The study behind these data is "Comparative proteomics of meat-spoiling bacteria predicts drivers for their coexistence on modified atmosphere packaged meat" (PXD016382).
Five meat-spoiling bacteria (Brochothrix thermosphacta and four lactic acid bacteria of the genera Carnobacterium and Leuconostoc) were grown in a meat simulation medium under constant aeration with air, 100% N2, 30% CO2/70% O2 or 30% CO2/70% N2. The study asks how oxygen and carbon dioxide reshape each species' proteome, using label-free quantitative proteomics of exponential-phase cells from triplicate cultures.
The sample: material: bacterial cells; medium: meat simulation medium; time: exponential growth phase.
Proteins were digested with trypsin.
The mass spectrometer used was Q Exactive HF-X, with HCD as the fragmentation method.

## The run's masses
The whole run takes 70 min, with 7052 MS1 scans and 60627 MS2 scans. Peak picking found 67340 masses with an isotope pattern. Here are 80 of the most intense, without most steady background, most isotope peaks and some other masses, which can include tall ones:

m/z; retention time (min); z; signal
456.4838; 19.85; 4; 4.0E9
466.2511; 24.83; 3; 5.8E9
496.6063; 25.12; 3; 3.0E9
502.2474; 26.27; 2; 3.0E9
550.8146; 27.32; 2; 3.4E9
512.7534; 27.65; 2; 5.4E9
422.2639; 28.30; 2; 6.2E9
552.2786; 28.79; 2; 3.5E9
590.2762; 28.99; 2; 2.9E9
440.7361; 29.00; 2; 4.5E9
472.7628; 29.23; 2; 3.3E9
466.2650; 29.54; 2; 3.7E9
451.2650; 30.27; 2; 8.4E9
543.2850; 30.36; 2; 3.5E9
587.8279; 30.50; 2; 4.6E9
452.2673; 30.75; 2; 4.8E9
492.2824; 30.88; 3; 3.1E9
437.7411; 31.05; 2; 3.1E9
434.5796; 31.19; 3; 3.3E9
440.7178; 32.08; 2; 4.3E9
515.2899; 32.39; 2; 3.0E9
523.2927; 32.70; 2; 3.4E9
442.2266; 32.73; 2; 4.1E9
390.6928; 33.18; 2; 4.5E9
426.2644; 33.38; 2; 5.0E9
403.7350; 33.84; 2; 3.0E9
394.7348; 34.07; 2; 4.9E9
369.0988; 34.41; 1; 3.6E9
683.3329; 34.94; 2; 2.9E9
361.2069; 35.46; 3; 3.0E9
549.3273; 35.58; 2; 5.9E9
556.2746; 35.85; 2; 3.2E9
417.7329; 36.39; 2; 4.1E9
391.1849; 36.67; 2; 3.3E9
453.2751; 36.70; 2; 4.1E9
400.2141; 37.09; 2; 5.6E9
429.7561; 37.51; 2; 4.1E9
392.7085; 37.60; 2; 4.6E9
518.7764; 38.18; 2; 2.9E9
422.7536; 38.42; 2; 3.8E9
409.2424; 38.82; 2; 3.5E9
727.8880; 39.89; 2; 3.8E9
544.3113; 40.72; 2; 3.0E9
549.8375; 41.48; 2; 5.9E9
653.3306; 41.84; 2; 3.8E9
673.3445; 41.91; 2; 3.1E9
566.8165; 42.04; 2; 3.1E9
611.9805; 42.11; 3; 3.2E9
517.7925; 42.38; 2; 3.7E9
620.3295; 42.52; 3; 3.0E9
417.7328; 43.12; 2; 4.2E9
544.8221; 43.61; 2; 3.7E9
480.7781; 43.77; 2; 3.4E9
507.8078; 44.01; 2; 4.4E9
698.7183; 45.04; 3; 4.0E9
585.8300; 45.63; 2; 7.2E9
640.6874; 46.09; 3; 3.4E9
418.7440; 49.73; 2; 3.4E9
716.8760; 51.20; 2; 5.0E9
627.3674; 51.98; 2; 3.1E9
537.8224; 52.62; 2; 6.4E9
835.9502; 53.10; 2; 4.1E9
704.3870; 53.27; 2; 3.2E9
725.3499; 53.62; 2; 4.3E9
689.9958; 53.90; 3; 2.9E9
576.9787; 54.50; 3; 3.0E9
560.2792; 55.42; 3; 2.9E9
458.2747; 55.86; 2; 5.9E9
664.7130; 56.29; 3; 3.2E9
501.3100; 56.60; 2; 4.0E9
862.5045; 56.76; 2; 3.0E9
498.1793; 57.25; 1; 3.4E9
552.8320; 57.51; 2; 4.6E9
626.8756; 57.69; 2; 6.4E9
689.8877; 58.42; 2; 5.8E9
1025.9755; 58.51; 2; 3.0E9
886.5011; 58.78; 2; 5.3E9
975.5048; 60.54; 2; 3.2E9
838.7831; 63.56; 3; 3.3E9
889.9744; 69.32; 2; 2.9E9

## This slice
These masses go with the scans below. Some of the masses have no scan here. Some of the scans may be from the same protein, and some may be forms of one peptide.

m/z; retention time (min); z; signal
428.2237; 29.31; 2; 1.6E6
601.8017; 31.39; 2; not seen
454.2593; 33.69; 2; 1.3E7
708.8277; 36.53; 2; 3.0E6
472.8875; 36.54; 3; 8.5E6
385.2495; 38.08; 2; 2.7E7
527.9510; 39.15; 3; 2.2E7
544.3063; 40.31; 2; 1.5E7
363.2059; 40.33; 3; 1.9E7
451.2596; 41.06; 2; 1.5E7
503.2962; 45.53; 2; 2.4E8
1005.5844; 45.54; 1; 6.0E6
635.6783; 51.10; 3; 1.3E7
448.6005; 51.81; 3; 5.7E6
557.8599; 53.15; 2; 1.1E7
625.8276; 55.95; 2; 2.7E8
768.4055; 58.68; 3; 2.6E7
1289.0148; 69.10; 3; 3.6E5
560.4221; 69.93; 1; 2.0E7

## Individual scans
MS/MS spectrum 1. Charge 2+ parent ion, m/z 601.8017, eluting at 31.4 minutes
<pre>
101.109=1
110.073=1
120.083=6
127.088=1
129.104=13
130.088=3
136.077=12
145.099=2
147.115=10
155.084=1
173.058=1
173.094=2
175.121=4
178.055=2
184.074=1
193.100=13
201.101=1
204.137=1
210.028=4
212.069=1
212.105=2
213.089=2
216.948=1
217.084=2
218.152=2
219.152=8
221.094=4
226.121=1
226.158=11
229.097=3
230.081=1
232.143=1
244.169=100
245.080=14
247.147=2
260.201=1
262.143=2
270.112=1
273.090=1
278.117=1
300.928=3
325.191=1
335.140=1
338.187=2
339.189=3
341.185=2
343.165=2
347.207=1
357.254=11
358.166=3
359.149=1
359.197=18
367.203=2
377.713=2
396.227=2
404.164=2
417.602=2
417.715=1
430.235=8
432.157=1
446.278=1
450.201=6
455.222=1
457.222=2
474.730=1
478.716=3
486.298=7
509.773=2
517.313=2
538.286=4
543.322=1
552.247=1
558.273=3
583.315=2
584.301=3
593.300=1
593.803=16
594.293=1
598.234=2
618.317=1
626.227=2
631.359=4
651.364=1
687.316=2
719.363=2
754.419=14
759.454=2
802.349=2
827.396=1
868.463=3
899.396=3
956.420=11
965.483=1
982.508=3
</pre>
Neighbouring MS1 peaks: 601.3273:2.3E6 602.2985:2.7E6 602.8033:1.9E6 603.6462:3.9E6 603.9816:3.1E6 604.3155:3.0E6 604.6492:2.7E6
Ions assigned: {"Imm-K": 101.11, "y1-H2O": 129.10, "y1-NH3": 130.09, "Imm-Y": 136.08, "y1": 147.12, "a2": 193.10, "b2": 221.09, "y2": 262.14, "int(PNL)": 325.19, "b3": 335.14, "y3-H2O": 341.19, "y3": 359.20, "y7²⁺": 377.71, "int(PNLA)": 396.23, "y4": 430.24, "b4-NH3": 432.16, "y5": 543.32, "y7": 754.42, "y8": 868.46, "y9-NH3": 965.48, "y9": 982.51}
Match: GYNNPNLAPDK
Probability: 0.99
Source protein: Polyphosphate kinase (ppk, A0AB35G0G9)

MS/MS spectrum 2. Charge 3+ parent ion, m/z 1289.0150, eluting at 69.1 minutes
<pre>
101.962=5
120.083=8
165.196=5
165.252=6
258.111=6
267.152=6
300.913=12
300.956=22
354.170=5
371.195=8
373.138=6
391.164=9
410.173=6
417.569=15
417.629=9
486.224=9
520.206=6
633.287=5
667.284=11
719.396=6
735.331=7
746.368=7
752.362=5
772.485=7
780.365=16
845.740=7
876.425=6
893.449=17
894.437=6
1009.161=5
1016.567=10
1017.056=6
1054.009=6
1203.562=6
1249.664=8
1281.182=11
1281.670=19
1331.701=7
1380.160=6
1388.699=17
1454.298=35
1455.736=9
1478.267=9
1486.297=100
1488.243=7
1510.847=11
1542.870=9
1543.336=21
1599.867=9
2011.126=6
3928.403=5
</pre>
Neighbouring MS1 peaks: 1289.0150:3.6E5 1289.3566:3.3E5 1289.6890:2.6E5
Ions assigned: no ion series assigned
Match: unknown

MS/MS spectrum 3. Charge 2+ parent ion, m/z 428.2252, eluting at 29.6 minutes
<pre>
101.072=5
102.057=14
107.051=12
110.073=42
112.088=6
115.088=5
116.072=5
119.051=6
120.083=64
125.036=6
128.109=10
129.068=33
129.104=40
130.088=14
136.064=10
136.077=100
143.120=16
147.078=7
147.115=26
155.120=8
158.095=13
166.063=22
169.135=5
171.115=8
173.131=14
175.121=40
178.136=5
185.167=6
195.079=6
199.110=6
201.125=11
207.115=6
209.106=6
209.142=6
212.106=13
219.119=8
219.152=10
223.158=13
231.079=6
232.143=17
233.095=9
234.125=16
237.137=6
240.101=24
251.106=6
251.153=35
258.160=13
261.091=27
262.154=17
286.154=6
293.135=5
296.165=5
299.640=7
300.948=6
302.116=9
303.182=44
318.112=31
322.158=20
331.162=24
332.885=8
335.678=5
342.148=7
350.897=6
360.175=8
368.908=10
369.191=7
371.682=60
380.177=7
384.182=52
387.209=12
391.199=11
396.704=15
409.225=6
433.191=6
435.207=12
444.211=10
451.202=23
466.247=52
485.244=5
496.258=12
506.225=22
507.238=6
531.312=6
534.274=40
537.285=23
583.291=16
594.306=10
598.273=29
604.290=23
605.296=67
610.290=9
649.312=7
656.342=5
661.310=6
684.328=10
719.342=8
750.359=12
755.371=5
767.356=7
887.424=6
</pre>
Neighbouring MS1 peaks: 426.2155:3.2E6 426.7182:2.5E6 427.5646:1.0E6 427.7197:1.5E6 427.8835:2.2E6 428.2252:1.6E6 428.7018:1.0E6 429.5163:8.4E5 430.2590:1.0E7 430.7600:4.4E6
Ions assigned: {"Imm-E": 102.06, "Imm-H": 110.07, "Imm-R-NH3": 112.09, "y1-NH3": 158.10, "y1": 175.12, "a2": 223.16, "b2": 251.15, "y2": 262.15, "y6²⁺": 371.68, "y3": 391.20, "y4": 506.23, "y5": 605.30}
Match: LHVDESR
Probability: 0.99
Source protein: Polyphosphate kinase (ppk, A0AB35G0G9)

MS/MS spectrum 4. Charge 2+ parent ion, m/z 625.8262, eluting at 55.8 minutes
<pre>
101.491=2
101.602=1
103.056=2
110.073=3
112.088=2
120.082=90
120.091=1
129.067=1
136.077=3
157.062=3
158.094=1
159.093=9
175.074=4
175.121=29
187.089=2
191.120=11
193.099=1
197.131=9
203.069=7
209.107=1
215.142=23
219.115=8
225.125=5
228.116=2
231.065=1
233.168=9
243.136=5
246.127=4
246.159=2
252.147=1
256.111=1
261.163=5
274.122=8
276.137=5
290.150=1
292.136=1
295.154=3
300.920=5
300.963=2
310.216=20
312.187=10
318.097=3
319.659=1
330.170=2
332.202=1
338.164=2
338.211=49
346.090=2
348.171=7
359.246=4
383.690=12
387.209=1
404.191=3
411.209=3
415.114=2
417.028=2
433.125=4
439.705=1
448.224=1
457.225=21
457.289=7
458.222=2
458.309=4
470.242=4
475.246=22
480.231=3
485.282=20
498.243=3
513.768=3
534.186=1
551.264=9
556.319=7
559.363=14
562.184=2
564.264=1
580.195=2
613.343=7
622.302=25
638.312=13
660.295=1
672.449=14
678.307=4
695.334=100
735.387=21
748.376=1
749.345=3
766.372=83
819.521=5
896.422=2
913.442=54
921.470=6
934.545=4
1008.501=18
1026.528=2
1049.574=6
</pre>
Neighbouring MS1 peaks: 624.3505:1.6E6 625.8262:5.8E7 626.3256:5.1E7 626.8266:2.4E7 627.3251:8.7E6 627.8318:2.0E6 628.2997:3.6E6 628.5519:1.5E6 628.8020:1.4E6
Ions assigned: {"Imm-R-NH3": 112.09, "Imm-F": 120.08, "y1-NH3": 158.09, "Imm-W": 159.09, "y1": 175.12, "a2": 215.14, "b2-H2O": 225.13, "b2": 243.14, "y2": 290.15, "b3": 330.17, "int(LAF)": 332.20, "int(ISW)": 387.21, "y3": 404.19, "b4-H2O": 498.24, "y4": 551.26, "y5": 622.30, "y6": 735.39, "y7": 921.47, "y8": 1008.50}
Match: EISWLAFNDR
Probability: 0.90
Source protein: Polyphosphate kinase (ppk, A0AB35G0G9)
Probable second peptide in the scan: SDDDFLTVIAR [z=2] - b2 203.07, y2 246.16, b3 318.10, y3 359.25, b4 433.13, y5 559.36, b5 580.20, y6 672.45, y7 819.52, y8 934.55, y9 1049.57

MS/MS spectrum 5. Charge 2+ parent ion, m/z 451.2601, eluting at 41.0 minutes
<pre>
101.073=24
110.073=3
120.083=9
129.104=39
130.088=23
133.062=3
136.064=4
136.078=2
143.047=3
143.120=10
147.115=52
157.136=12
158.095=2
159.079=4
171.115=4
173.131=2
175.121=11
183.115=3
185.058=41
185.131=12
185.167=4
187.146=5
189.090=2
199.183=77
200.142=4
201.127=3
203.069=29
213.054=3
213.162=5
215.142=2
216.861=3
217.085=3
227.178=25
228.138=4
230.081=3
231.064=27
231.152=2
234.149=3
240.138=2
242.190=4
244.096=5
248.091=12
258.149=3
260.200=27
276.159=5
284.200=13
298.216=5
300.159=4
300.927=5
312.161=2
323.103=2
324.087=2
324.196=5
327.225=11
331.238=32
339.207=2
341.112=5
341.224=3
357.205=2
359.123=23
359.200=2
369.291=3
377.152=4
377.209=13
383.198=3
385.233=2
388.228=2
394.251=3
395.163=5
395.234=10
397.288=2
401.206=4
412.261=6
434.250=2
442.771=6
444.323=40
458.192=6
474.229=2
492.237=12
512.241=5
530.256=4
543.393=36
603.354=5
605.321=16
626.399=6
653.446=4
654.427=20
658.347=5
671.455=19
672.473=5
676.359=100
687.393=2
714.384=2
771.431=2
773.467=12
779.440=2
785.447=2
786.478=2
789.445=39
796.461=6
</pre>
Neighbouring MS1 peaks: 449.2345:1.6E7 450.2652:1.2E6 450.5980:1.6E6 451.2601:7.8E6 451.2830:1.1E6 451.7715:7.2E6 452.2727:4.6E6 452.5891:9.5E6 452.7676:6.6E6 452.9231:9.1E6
Ions assigned: {"Imm-Q": 101.07, "y1-H2O": 129.10, "y1-NH3": 130.09, "y1": 147.12, "a2": 203.07, "b2-H2O": 213.05, "b2": 231.06, "y2-H2O": 242.19, "y2": 260.20, "int(VLA)": 284.20, "int(LAI)": 298.22, "y3": 331.24, "b3-H2O": 341.11, "int(QVL)": 341.22, "b3": 359.12, "y7-NH3²⁺": 385.23, "int(VLAI)": 397.29, "int(QVLA)": 412.26, "y4": 444.32, "b4": 458.19, "y5": 543.39, "y6-NH3": 654.43, "y6": 671.46, "y7": 786.48}
Match: DDQVLAIK
Probability: 0.99
Source protein: Polyphosphate kinase (ppk, A0AB35G0G9)

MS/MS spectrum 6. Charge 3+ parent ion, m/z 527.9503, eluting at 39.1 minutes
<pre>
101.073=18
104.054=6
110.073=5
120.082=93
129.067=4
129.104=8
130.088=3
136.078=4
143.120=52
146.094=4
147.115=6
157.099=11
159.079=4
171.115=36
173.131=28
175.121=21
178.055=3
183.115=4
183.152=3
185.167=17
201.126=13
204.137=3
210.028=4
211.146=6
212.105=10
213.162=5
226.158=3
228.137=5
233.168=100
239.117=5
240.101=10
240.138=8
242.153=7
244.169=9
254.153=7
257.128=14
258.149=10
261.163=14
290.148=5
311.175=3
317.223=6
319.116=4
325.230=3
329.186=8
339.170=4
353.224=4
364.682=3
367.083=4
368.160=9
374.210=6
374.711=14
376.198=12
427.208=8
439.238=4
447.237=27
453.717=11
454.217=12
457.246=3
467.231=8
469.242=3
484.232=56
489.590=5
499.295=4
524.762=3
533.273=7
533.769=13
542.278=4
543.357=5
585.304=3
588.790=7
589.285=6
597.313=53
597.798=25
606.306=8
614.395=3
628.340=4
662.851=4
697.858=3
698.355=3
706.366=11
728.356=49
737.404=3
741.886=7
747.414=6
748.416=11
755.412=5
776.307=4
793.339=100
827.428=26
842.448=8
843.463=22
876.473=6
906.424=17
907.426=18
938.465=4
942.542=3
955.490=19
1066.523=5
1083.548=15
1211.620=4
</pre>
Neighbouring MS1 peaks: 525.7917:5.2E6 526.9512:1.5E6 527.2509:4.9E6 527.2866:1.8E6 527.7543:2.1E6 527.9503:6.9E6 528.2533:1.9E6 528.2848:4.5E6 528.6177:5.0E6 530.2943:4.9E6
Ions assigned: {"Imm-Q": 101.07, "Imm-M": 104.05, "Imm-H": 110.07, "a2": 143.12, "b2": 171.12, "y1": 175.12, "b3-H2O": 240.14, "b3": 258.15, "y2": 290.15, "int(SLQ-H2O)": 311.18, "int(SLQ)": 329.19, "b4-H2O": 353.22, "y6²⁺": 364.68, "y3": 427.21, "int(SLQQ)": 457.25, "y8-H2O²⁺": 469.24, "y4": 484.23, "b5": 499.30, "y9-H2O²⁺": 533.27, "y9-NH3²⁺": 533.77, "y9²⁺": 542.28, "y5": 597.31, "y10-NH3²⁺": 597.80, "y10²⁺": 606.31, "y11²⁺": 662.85, "y12-NH3²⁺": 697.86, "y12-NH3²⁺ M+1": 698.36, "y12²⁺": 706.37, "y6": 728.36, "b7-H2O": 737.40, "y13²⁺": 741.89, "b7": 755.41, "y7": 827.43, "y8-NH3": 938.47, "y8": 955.49, "y9-NH3": 1066.52, "y9": 1083.55, "y10": 1211.62}
Match: VASLQQQVMIGHDR
Probability: 0.99
Source protein: Polyphosphate kinase (ppk, A0AB35G0G9)

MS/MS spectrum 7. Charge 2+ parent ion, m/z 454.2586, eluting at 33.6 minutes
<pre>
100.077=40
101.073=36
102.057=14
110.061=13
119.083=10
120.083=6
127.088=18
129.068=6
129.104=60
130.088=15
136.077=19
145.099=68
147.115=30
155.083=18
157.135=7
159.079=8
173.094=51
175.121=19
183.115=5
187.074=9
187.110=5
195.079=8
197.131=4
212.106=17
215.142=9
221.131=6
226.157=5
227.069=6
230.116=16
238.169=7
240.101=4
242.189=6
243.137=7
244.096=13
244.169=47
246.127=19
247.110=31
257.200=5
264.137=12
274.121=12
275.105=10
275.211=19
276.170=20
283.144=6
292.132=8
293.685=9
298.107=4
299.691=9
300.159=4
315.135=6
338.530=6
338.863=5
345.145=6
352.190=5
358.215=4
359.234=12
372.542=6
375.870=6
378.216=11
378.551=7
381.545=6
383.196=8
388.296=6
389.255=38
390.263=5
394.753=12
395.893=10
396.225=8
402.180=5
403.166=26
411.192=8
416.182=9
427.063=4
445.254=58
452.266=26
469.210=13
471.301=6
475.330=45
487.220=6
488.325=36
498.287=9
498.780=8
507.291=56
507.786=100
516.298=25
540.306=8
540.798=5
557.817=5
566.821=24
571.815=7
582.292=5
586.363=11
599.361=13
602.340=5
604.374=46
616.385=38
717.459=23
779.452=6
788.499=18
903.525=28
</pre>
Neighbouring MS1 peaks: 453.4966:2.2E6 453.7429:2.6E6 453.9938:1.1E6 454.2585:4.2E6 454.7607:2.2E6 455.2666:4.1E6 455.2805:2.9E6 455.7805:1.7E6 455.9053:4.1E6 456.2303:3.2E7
Ions assigned: {"a1": 101.07, "Imm-Y": 136.08, "y1": 175.12, "a2": 264.14, "b2-H2O": 274.12, "b2-NH3": 275.11, "y2": 276.17, "b2": 292.13, "y5-H2O²⁺": 299.69, "y3": 389.26, "b3-H2O": 402.18, "b3-NH3": 403.17, "parent-H2O²⁺": 445.25, "y4-NH3": 471.30, "y4": 488.33, "y5-NH3": 599.36, "y5": 616.39, "y6": 779.45}
Match: QYQVLTR
Probability: 0.99
Source protein: Polyphosphate kinase (ppk, A0AB35G0G9)

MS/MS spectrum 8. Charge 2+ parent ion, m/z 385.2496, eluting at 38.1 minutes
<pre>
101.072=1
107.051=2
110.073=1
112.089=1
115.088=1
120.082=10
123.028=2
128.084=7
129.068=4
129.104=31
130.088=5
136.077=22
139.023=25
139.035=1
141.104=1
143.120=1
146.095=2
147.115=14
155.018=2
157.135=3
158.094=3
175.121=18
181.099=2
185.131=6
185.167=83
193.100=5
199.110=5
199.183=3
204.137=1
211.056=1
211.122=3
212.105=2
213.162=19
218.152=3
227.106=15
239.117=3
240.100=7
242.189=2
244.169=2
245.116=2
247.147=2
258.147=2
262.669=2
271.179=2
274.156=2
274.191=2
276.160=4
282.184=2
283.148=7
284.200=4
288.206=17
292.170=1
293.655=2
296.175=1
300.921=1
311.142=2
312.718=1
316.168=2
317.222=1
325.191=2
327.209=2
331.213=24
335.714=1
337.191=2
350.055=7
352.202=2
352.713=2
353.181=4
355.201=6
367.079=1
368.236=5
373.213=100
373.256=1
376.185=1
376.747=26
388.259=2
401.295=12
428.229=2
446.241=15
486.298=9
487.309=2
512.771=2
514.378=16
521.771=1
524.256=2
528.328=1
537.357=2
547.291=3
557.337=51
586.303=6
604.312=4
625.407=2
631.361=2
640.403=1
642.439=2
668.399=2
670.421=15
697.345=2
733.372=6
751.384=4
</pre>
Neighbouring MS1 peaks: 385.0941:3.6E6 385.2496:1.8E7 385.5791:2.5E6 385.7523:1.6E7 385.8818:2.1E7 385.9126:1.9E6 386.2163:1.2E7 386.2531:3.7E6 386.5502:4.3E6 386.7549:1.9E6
Ions assigned: {"y1-H2O": 129.10, "y1-NH3": 130.09, "y1": 147.12, "int(IA-CO)": 157.14, "int(IA)": 185.13, "a2": 185.17, "int(PE-CO)": 199.11, "b2": 213.16, "int(PE)": 227.11, "y2-H2O": 258.15, "y2": 276.16, "int(ALP)": 282.18, "b3": 284.20, "y6²⁺": 335.71, "y3-H2O": 355.20, "y3": 373.21, "y4": 486.30, "y5": 557.34, "y6": 670.42}
Match: VIALPEK
Probability: 0.99
Source protein: Polyphosphate kinase (ppk, A0AB35G0G9)
Probable second peptide in the scan: VLRPAMVAVAK [z=3] - y2 218.15, y3 317.22, y4 388.26, b5 537.36, b6 668.40

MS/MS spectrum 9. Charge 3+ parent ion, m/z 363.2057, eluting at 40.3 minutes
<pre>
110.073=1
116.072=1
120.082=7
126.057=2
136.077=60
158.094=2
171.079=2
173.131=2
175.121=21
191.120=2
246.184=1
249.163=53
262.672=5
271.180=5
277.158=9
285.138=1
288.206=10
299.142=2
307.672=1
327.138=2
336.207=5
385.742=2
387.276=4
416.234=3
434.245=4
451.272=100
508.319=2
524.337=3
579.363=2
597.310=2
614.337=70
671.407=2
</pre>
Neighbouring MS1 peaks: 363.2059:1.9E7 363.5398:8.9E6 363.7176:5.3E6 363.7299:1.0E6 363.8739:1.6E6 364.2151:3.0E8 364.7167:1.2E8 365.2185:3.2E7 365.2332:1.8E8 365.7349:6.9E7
Ions assigned: {"Imm-H": 110.07, "Imm-F": 120.08, "y1-NH3": 158.09, "y1": 175.12, "y4²⁺": 262.67, "y2-NH3": 271.18, "y2": 288.21, "y5²⁺": 336.21, "y6²⁺": 385.74, "y3": 387.28, "y4": 524.34, "y5": 671.41}
Match: ESTVFHVIR
Probability: 0.99
Source protein: Polyphosphate kinase (ppk, A0AB35G0G9)

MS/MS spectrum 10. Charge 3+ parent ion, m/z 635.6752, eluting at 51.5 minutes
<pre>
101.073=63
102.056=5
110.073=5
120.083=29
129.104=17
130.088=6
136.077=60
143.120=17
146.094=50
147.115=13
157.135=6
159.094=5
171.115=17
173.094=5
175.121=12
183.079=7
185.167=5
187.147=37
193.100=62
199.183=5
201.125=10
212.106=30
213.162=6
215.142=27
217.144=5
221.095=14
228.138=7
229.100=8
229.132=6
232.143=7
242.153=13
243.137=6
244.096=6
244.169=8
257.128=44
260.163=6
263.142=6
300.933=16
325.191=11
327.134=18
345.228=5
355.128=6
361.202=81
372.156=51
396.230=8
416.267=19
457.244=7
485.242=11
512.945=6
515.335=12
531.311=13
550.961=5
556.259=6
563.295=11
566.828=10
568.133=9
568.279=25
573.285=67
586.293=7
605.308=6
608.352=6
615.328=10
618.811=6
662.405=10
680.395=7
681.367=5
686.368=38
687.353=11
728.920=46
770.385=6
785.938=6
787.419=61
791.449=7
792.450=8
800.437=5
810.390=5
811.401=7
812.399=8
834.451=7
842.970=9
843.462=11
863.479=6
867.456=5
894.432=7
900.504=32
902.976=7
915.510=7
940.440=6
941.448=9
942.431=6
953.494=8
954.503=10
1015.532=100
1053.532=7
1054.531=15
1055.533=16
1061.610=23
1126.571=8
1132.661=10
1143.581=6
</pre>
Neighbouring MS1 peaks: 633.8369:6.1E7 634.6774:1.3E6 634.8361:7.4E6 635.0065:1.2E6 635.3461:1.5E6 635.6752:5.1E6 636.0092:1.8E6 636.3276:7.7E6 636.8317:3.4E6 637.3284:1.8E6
Against scan 1, the neutral mass is about 702.41 Da heavier. Shared peaks include that scan's b2 and y1. Shifted by that mass, divided by the ion's charge: scan 1's y3 to 1061.61 (y9 here), y4 to 1132.66 (y10 here), y7²⁺ to 728.92 (y13²⁺ here).
Ions assigned: {"Imm-F": 120.08, "y1-H2O": 129.10, "y1-NH3": 130.09, "Imm-Y": 136.08, "y1": 147.12, "a2": 193.10, "b2": 221.10, "y7-H2O²⁺": 416.27, "y9²⁺": 531.31, "y10²⁺": 566.83, "y5": 608.35, "y12²⁺": 680.40, "y13²⁺": 728.92, "y14²⁺": 785.94, "y15-NH3²⁺": 834.45, "y15²⁺": 842.97, "b9": 941.45, "y9": 1061.61, "y10": 1132.66}
Match: GYNNPNLAPDKLFNSIK
Probability: 0.99
Source protein: Polyphosphate kinase (ppk, A0AB35G0G9)
Probable second peptide in the scan: VAASPHLNSYAEFVALGR [z=3] - b2 171.12, y1 175.12, y2 232.14, b3 242.15, y3 345.23, y5 515.34, y6 662.41, y7 791.45

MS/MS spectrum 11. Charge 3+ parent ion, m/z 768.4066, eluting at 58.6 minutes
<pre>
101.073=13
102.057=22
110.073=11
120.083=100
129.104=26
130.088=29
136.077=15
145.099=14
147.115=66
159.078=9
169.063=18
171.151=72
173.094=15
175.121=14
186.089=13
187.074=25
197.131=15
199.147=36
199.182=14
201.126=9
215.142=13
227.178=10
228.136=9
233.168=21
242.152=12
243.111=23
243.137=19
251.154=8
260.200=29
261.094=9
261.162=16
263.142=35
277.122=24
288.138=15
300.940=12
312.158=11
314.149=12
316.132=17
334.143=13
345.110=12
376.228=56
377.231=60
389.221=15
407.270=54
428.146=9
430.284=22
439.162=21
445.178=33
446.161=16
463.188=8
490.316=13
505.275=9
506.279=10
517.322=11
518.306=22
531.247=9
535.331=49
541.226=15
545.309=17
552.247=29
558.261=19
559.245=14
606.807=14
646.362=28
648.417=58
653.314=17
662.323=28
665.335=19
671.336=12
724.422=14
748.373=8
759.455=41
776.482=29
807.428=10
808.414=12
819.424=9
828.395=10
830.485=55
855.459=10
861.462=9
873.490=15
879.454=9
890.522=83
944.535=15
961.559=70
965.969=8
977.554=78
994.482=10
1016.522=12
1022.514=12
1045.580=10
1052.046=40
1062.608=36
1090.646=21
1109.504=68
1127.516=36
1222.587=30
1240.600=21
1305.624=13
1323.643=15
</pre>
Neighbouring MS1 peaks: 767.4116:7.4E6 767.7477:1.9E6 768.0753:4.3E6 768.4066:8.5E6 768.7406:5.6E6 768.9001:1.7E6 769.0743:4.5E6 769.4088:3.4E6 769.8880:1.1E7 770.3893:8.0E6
Ions assigned: {"Imm-Q": 101.07, "a1": 102.06, "Imm-H": 110.07, "Imm-F": 120.08, "y1-H2O": 129.10, "y1-NH3": 130.09, "int(TA-CO)": 145.10, "y1": 147.12, "a2": 159.08, "b2-H2O": 169.06, "int(TA)": 173.09, "int(AN)": 186.09, "b2": 187.07, "int(LT-H2O)": 197.13, "int(IL-CO)": 199.18, "int(LT)": 215.14, "int(IL)": 227.18, "int(FL-CO)": 233.17, "int(QI)": 242.15, "int(NQ)": 243.11, "int(EI)": 243.14, "int(LH)": 251.15, "y2": 260.20, "int(FL)": 261.16, "int(FE)": 277.12, "int(ANQ)": 314.15, "b3-H2O": 316.13, "b3": 334.14, "int(IQF)": 389.22, "y3": 407.27, "int(HADD)": 439.16, "b4-H2O": 445.18, "b4": 463.19, "y4-H2O": 517.32, "y4-NH3": 518.31, "y4": 535.33, "b5-H2O": 558.26, "y5": 648.42, "b12-H2O²⁺": 662.32, "y6-NH3": 759.46, "y6": 776.48, "y14²⁺": 807.43, "b7-H2O": 808.41, "y15-NH3²⁺": 855.46, "y7-NH3": 873.49, "b8-H2O": 879.45, "y7": 890.52, "y8-NH3": 944.54, "y8": 961.56, "b9-H2O": 994.48, "y9-NH3": 1045.58, "y9": 1062.61, "b10-H2O": 1109.50, "b10": 1127.52, "b11-H2O": 1222.59, "b11": 1240.60, "b12-H2O": 1323.64}
Match: EGFEILHADDLTANQIQFLK at M+1
Probability: 0.99
Source protein: Polyphosphate kinase (ppk, A0AB35G0G9)

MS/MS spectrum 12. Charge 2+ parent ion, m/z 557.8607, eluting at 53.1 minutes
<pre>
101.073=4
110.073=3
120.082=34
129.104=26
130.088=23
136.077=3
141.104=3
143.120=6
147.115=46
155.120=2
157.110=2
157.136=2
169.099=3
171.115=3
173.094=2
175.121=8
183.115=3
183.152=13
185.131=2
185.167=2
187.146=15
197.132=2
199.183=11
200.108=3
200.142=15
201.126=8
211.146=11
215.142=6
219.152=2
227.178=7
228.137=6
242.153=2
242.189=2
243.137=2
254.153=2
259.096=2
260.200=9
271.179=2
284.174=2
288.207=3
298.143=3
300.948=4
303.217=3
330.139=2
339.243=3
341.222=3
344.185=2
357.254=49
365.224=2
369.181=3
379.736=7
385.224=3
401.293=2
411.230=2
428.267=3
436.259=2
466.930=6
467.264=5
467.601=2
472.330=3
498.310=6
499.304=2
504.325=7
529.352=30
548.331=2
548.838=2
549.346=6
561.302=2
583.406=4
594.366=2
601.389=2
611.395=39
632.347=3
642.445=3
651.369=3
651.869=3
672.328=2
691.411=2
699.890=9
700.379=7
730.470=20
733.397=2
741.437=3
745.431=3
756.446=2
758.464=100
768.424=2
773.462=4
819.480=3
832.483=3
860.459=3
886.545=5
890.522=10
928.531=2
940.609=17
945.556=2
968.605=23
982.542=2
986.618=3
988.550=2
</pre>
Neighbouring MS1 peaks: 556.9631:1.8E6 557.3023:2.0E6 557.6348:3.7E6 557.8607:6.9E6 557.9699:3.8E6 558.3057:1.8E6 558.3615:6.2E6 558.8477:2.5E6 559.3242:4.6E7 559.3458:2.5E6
Ions assigned: {"Imm-F": 120.08, "y1-H2O": 129.10, "y1-NH3": 130.09, "y1": 147.12, "int(PL-CO)": 183.15, "int(LL-CO)": 199.18, "int(PL)": 211.15, "int(EL-CO)": 215.14, "int(LL)": 227.18, "y2-H2O": 242.19, "int(EL)": 243.14, "y2": 260.20, "y3-H2O": 339.24, "y3": 357.25, "b6²⁺": 379.74, "b3": 385.22, "b7²⁺": 428.27, "b4": 498.31, "y4": 504.33, "parent-NH3²⁺": 549.35, "b5-NH3": 594.37, "b5": 611.40, "a6": 730.47, "b6-NH3": 741.44, "b6": 758.46, "a8": 940.61, "b8": 968.61}
Match: RVELLFPLK
Probability: 0.99
Source protein: Polyphosphate kinase (ppk, A0AB35G0G9)

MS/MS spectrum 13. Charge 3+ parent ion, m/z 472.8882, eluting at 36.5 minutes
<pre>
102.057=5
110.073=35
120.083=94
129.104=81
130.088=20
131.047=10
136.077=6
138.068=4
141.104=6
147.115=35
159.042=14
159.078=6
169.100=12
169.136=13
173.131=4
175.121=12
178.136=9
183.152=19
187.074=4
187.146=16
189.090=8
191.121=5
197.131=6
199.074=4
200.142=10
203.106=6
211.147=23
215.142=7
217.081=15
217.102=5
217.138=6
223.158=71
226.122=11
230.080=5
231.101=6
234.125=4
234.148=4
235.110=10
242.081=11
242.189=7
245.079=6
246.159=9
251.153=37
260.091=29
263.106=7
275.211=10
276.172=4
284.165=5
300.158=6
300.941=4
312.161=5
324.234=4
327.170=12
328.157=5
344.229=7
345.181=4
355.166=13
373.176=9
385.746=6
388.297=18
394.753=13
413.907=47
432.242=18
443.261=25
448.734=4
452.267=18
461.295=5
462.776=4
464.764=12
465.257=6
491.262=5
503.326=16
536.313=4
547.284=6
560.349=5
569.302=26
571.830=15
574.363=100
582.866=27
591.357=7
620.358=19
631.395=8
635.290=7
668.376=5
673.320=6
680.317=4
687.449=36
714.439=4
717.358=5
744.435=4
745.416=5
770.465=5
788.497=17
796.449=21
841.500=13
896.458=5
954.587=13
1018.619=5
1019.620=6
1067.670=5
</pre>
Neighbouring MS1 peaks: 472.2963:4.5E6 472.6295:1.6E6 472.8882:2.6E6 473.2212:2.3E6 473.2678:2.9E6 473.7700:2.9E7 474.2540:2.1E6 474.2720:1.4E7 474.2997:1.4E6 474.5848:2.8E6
Ions assigned: {"Imm-E": 102.06, "Imm-H": 110.07, "Imm-F": 120.08, "y1": 175.12, "a2": 235.11, "y2": 246.16, "b2": 263.11, "y3": 432.24, "y7²⁺": 448.73, "y4": 569.30, "y10²⁺": 635.29, "y5": 668.38, "y7": 896.46}
Match: FDEENNVHWAR
Probability: 0.99
Source protein: Polyphosphate kinase (ppk, A0AB35G0G9)
Probable second peptide in the scan: HIPLIAQRPIEK [z=3] - y1 147.12, b2 251.15, b4 461.30, y6 770.47, y7 841.50, y8 954.59, y9 1067.67

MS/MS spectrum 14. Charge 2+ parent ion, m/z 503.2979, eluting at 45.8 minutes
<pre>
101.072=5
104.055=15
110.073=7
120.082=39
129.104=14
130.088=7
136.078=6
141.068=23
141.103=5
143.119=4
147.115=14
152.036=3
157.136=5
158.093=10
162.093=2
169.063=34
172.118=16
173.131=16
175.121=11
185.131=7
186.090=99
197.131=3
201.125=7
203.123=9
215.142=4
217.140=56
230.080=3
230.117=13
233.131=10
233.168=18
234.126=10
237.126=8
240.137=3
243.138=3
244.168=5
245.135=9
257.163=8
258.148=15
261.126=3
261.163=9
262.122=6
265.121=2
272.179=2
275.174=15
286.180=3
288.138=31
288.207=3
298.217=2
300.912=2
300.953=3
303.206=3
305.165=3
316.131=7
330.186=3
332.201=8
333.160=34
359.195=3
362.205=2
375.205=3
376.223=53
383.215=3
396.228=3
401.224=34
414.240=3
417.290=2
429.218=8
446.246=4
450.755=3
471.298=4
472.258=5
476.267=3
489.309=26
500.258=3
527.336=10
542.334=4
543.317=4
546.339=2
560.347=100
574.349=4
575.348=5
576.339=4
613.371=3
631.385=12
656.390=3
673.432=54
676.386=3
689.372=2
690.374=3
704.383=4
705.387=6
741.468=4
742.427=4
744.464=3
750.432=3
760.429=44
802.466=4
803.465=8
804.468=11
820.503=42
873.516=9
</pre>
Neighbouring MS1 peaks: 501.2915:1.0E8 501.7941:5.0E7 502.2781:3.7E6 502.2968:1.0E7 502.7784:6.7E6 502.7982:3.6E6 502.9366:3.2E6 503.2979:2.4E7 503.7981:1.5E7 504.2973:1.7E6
Ions assigned: {"Imm-Q": 101.07, "Imm-F": 120.08, "y1-H2O": 129.10, "y1-NH3": 130.09, "y1": 147.12, "int(LA-CO)": 157.14, "a2": 158.09, "b2-NH3": 169.06, "int(LA)": 185.13, "b2": 186.09, "int(IT-H2O)": 197.13, "int(IT)": 215.14, "int(TQ)": 230.12, "int(FL-CO)": 233.17, "int(NF-CO)": 234.13, "y2-H2O": 257.16, "y2-NH3": 258.15, "int(FL)": 261.16, "int(NF)": 262.12, "y2": 275.17, "int(AIT)": 286.18, "int(LAI)": 298.22, "a3": 305.17, "b3-NH3": 316.13, "int(FLA)": 332.20, "b3": 333.16, "y3-NH3": 359.20, "int(NFL)": 375.21, "y3": 376.22, "int(AITQ)": 414.24, "b4-NH3": 429.22, "b4": 446.25, "y4-H2O": 471.30, "y4": 489.31, "b5-NH3": 500.26, "y5-H2O": 542.33, "y5-NH3": 543.32, "y5": 560.35, "y6": 673.43, "y7": 820.50}
Match: ANFLAITQK
Probability: 0.99
Source protein: Polyphosphate kinase (ppk, A0AB35G0G9)

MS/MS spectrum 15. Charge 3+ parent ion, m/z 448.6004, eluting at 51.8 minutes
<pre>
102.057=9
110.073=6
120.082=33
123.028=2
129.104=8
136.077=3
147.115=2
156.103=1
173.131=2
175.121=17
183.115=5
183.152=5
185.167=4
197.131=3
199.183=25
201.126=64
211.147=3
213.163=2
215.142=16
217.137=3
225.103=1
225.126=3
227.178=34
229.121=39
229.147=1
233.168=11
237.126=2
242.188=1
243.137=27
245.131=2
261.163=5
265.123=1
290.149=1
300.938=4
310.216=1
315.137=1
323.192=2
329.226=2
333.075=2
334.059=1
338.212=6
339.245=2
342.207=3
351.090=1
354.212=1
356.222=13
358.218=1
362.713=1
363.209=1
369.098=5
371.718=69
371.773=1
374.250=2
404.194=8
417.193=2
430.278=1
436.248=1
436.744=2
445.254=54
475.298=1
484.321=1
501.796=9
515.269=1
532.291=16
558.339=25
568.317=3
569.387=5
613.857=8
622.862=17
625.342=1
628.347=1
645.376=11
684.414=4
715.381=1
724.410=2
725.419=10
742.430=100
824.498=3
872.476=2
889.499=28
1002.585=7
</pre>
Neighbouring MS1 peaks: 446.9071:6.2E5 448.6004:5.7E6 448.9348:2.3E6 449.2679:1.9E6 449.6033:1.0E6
Ions assigned: {"Imm-E": 102.06, "Imm-F": 120.08, "y1": 175.12, "int(PL-CO)": 183.15, "int(LL-CO)": 199.18, "a2": 201.13, "int(PL)": 211.15, "int(EL-CO)": 215.14, "int(FP-CO)": 217.14, "int(EL-H2O)": 225.13, "int(LL)": 227.18, "b2": 229.12, "int(LF-CO)": 233.17, "int(LK)": 242.19, "int(EL)": 243.14, "int(FP)": 245.13, "int(LF)": 261.16, "y2": 290.15, "y5²⁺": 323.19, "int(ELL-H2O)": 338.21, "int(PLK)": 339.25, "b3": 342.21, "int(ELL)": 356.22, "int(LFP)": 358.22, "y6-H2O²⁺": 362.71, "y6-NH3²⁺": 363.21, "y6²⁺": 371.72, "int(LLF)": 374.25, "y3": 404.19, "y7-H2O²⁺": 436.25, "y7-NH3²⁺": 436.74, "y7²⁺": 445.25, "y8²⁺": 501.80, "y4-NH3": 515.27, "y4": 532.29, "y9²⁺": 558.34, "int(PLKND)": 568.32, "y10-H2O²⁺": 613.86, "y10²⁺": 622.86, "y5-NH3": 628.35, "y5": 645.38, "y6": 742.43, "y7-NH3": 872.48, "y7": 889.50, "y8": 1002.59}
Match: VELLFPLKNDR
Probability: 0.99
Source protein: Polyphosphate kinase (ppk, A0AB35G0G9)

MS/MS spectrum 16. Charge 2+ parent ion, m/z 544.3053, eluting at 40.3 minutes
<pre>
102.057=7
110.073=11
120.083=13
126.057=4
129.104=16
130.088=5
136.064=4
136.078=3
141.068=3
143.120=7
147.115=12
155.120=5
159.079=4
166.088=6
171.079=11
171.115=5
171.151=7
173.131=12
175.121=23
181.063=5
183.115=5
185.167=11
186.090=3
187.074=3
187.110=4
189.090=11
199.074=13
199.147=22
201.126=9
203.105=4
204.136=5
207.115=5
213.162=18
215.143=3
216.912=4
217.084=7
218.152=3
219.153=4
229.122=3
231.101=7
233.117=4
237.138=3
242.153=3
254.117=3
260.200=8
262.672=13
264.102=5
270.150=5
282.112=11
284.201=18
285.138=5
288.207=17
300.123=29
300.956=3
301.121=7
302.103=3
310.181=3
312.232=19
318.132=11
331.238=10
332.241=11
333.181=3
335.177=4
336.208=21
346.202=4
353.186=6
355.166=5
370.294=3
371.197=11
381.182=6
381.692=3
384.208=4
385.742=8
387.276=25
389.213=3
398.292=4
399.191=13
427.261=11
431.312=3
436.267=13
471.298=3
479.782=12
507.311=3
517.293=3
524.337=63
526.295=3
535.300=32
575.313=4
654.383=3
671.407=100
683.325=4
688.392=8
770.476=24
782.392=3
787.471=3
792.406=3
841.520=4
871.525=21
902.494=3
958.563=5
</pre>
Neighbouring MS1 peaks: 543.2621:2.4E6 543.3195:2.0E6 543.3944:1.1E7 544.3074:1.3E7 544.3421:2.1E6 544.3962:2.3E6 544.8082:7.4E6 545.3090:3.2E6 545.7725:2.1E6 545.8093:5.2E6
Same neutral mass as scan 9, in a different charge state and at about the same time. Shared peaks include scan 9's y1, y2, y3, y4, y4²⁺, y5, y5²⁺ and y6²⁺.
Ions assigned: {"a1": 102.06, "Imm-H": 110.07, "Imm-F": 120.08, "int(TV-CO)": 173.13, "y1": 175.12, "int(TV-H2O)": 183.12, "int(VI-CO)": 185.17, "a2": 189.09, "b2-H2O": 199.07, "int(TV)": 201.13, "int(VI)": 213.16, "b2": 217.08, "int(HV)": 237.14, "y4²⁺": 262.67, "int(FH)": 285.14, "y2": 288.21, "b3-H2O": 300.12, "b3": 318.13, "y5²⁺": 336.21, "int(VFH)": 384.21, "y6²⁺": 385.74, "y3": 387.28, "b4-H2O": 399.19, "y7-H2O²⁺": 427.26, "y7²⁺": 436.27, "y8²⁺": 479.78, "y4-NH3": 507.31, "y4": 524.34, "parent-H2O²⁺": 535.30, "y5-NH3": 654.38, "y5": 671.41, "b6-H2O": 683.33, "y6": 770.48, "b7-H2O": 782.39, "y7": 871.53, "y8": 958.56}
Match: ESTVFHVIR
Probability: 0.99
Source protein: Polyphosphate kinase (ppk, A0AB35G0G9)

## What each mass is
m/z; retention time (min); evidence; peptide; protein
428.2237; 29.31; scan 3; LHVDESR; ppk
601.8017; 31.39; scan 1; GYNNPNLAPDK; ppk
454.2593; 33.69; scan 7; QYQVLTR; ppk
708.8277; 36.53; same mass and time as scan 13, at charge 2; FDEENNVHWAR; ppk
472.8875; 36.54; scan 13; FDEENNVHWAR; ppk
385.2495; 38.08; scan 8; VIALPEK; ppk
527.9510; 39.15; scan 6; VASLQQQVMIGHDR; ppk
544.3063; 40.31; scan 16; ESTVFHVIR; ppk
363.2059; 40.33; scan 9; ESTVFHVIR; ppk
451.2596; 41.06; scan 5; DDQVLAIK; ppk
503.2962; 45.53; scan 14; ANFLAITQK; ppk
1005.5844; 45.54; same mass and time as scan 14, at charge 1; ANFLAITQK; ppk
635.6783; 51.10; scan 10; GYNNPNLAPDKLFNSIK; ppk
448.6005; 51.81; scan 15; VELLFPLKNDR; ppk
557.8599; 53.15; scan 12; RVELLFPLK; ppk
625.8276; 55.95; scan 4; EISWLAFNDR; ppk
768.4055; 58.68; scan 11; EGFEILHADDLTANQIQFLK at M+1; ppk
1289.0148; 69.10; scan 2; not assigned; -
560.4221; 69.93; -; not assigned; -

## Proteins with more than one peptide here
- Scans 1, 3, 4, 5, 6, 7, 8, 9, 10, 11, 12, 13, 14, 15 and 16: 14 peptides of Polyphosphate kinase (ppk, A0AB35G0G9). These scans cover residues 14-23, 39-47, 57-70, 96-102, 111-130, 189-195, 220-228, 280-286, 318-334, 360-367, 403-413 and 618-629 of its 714 residues.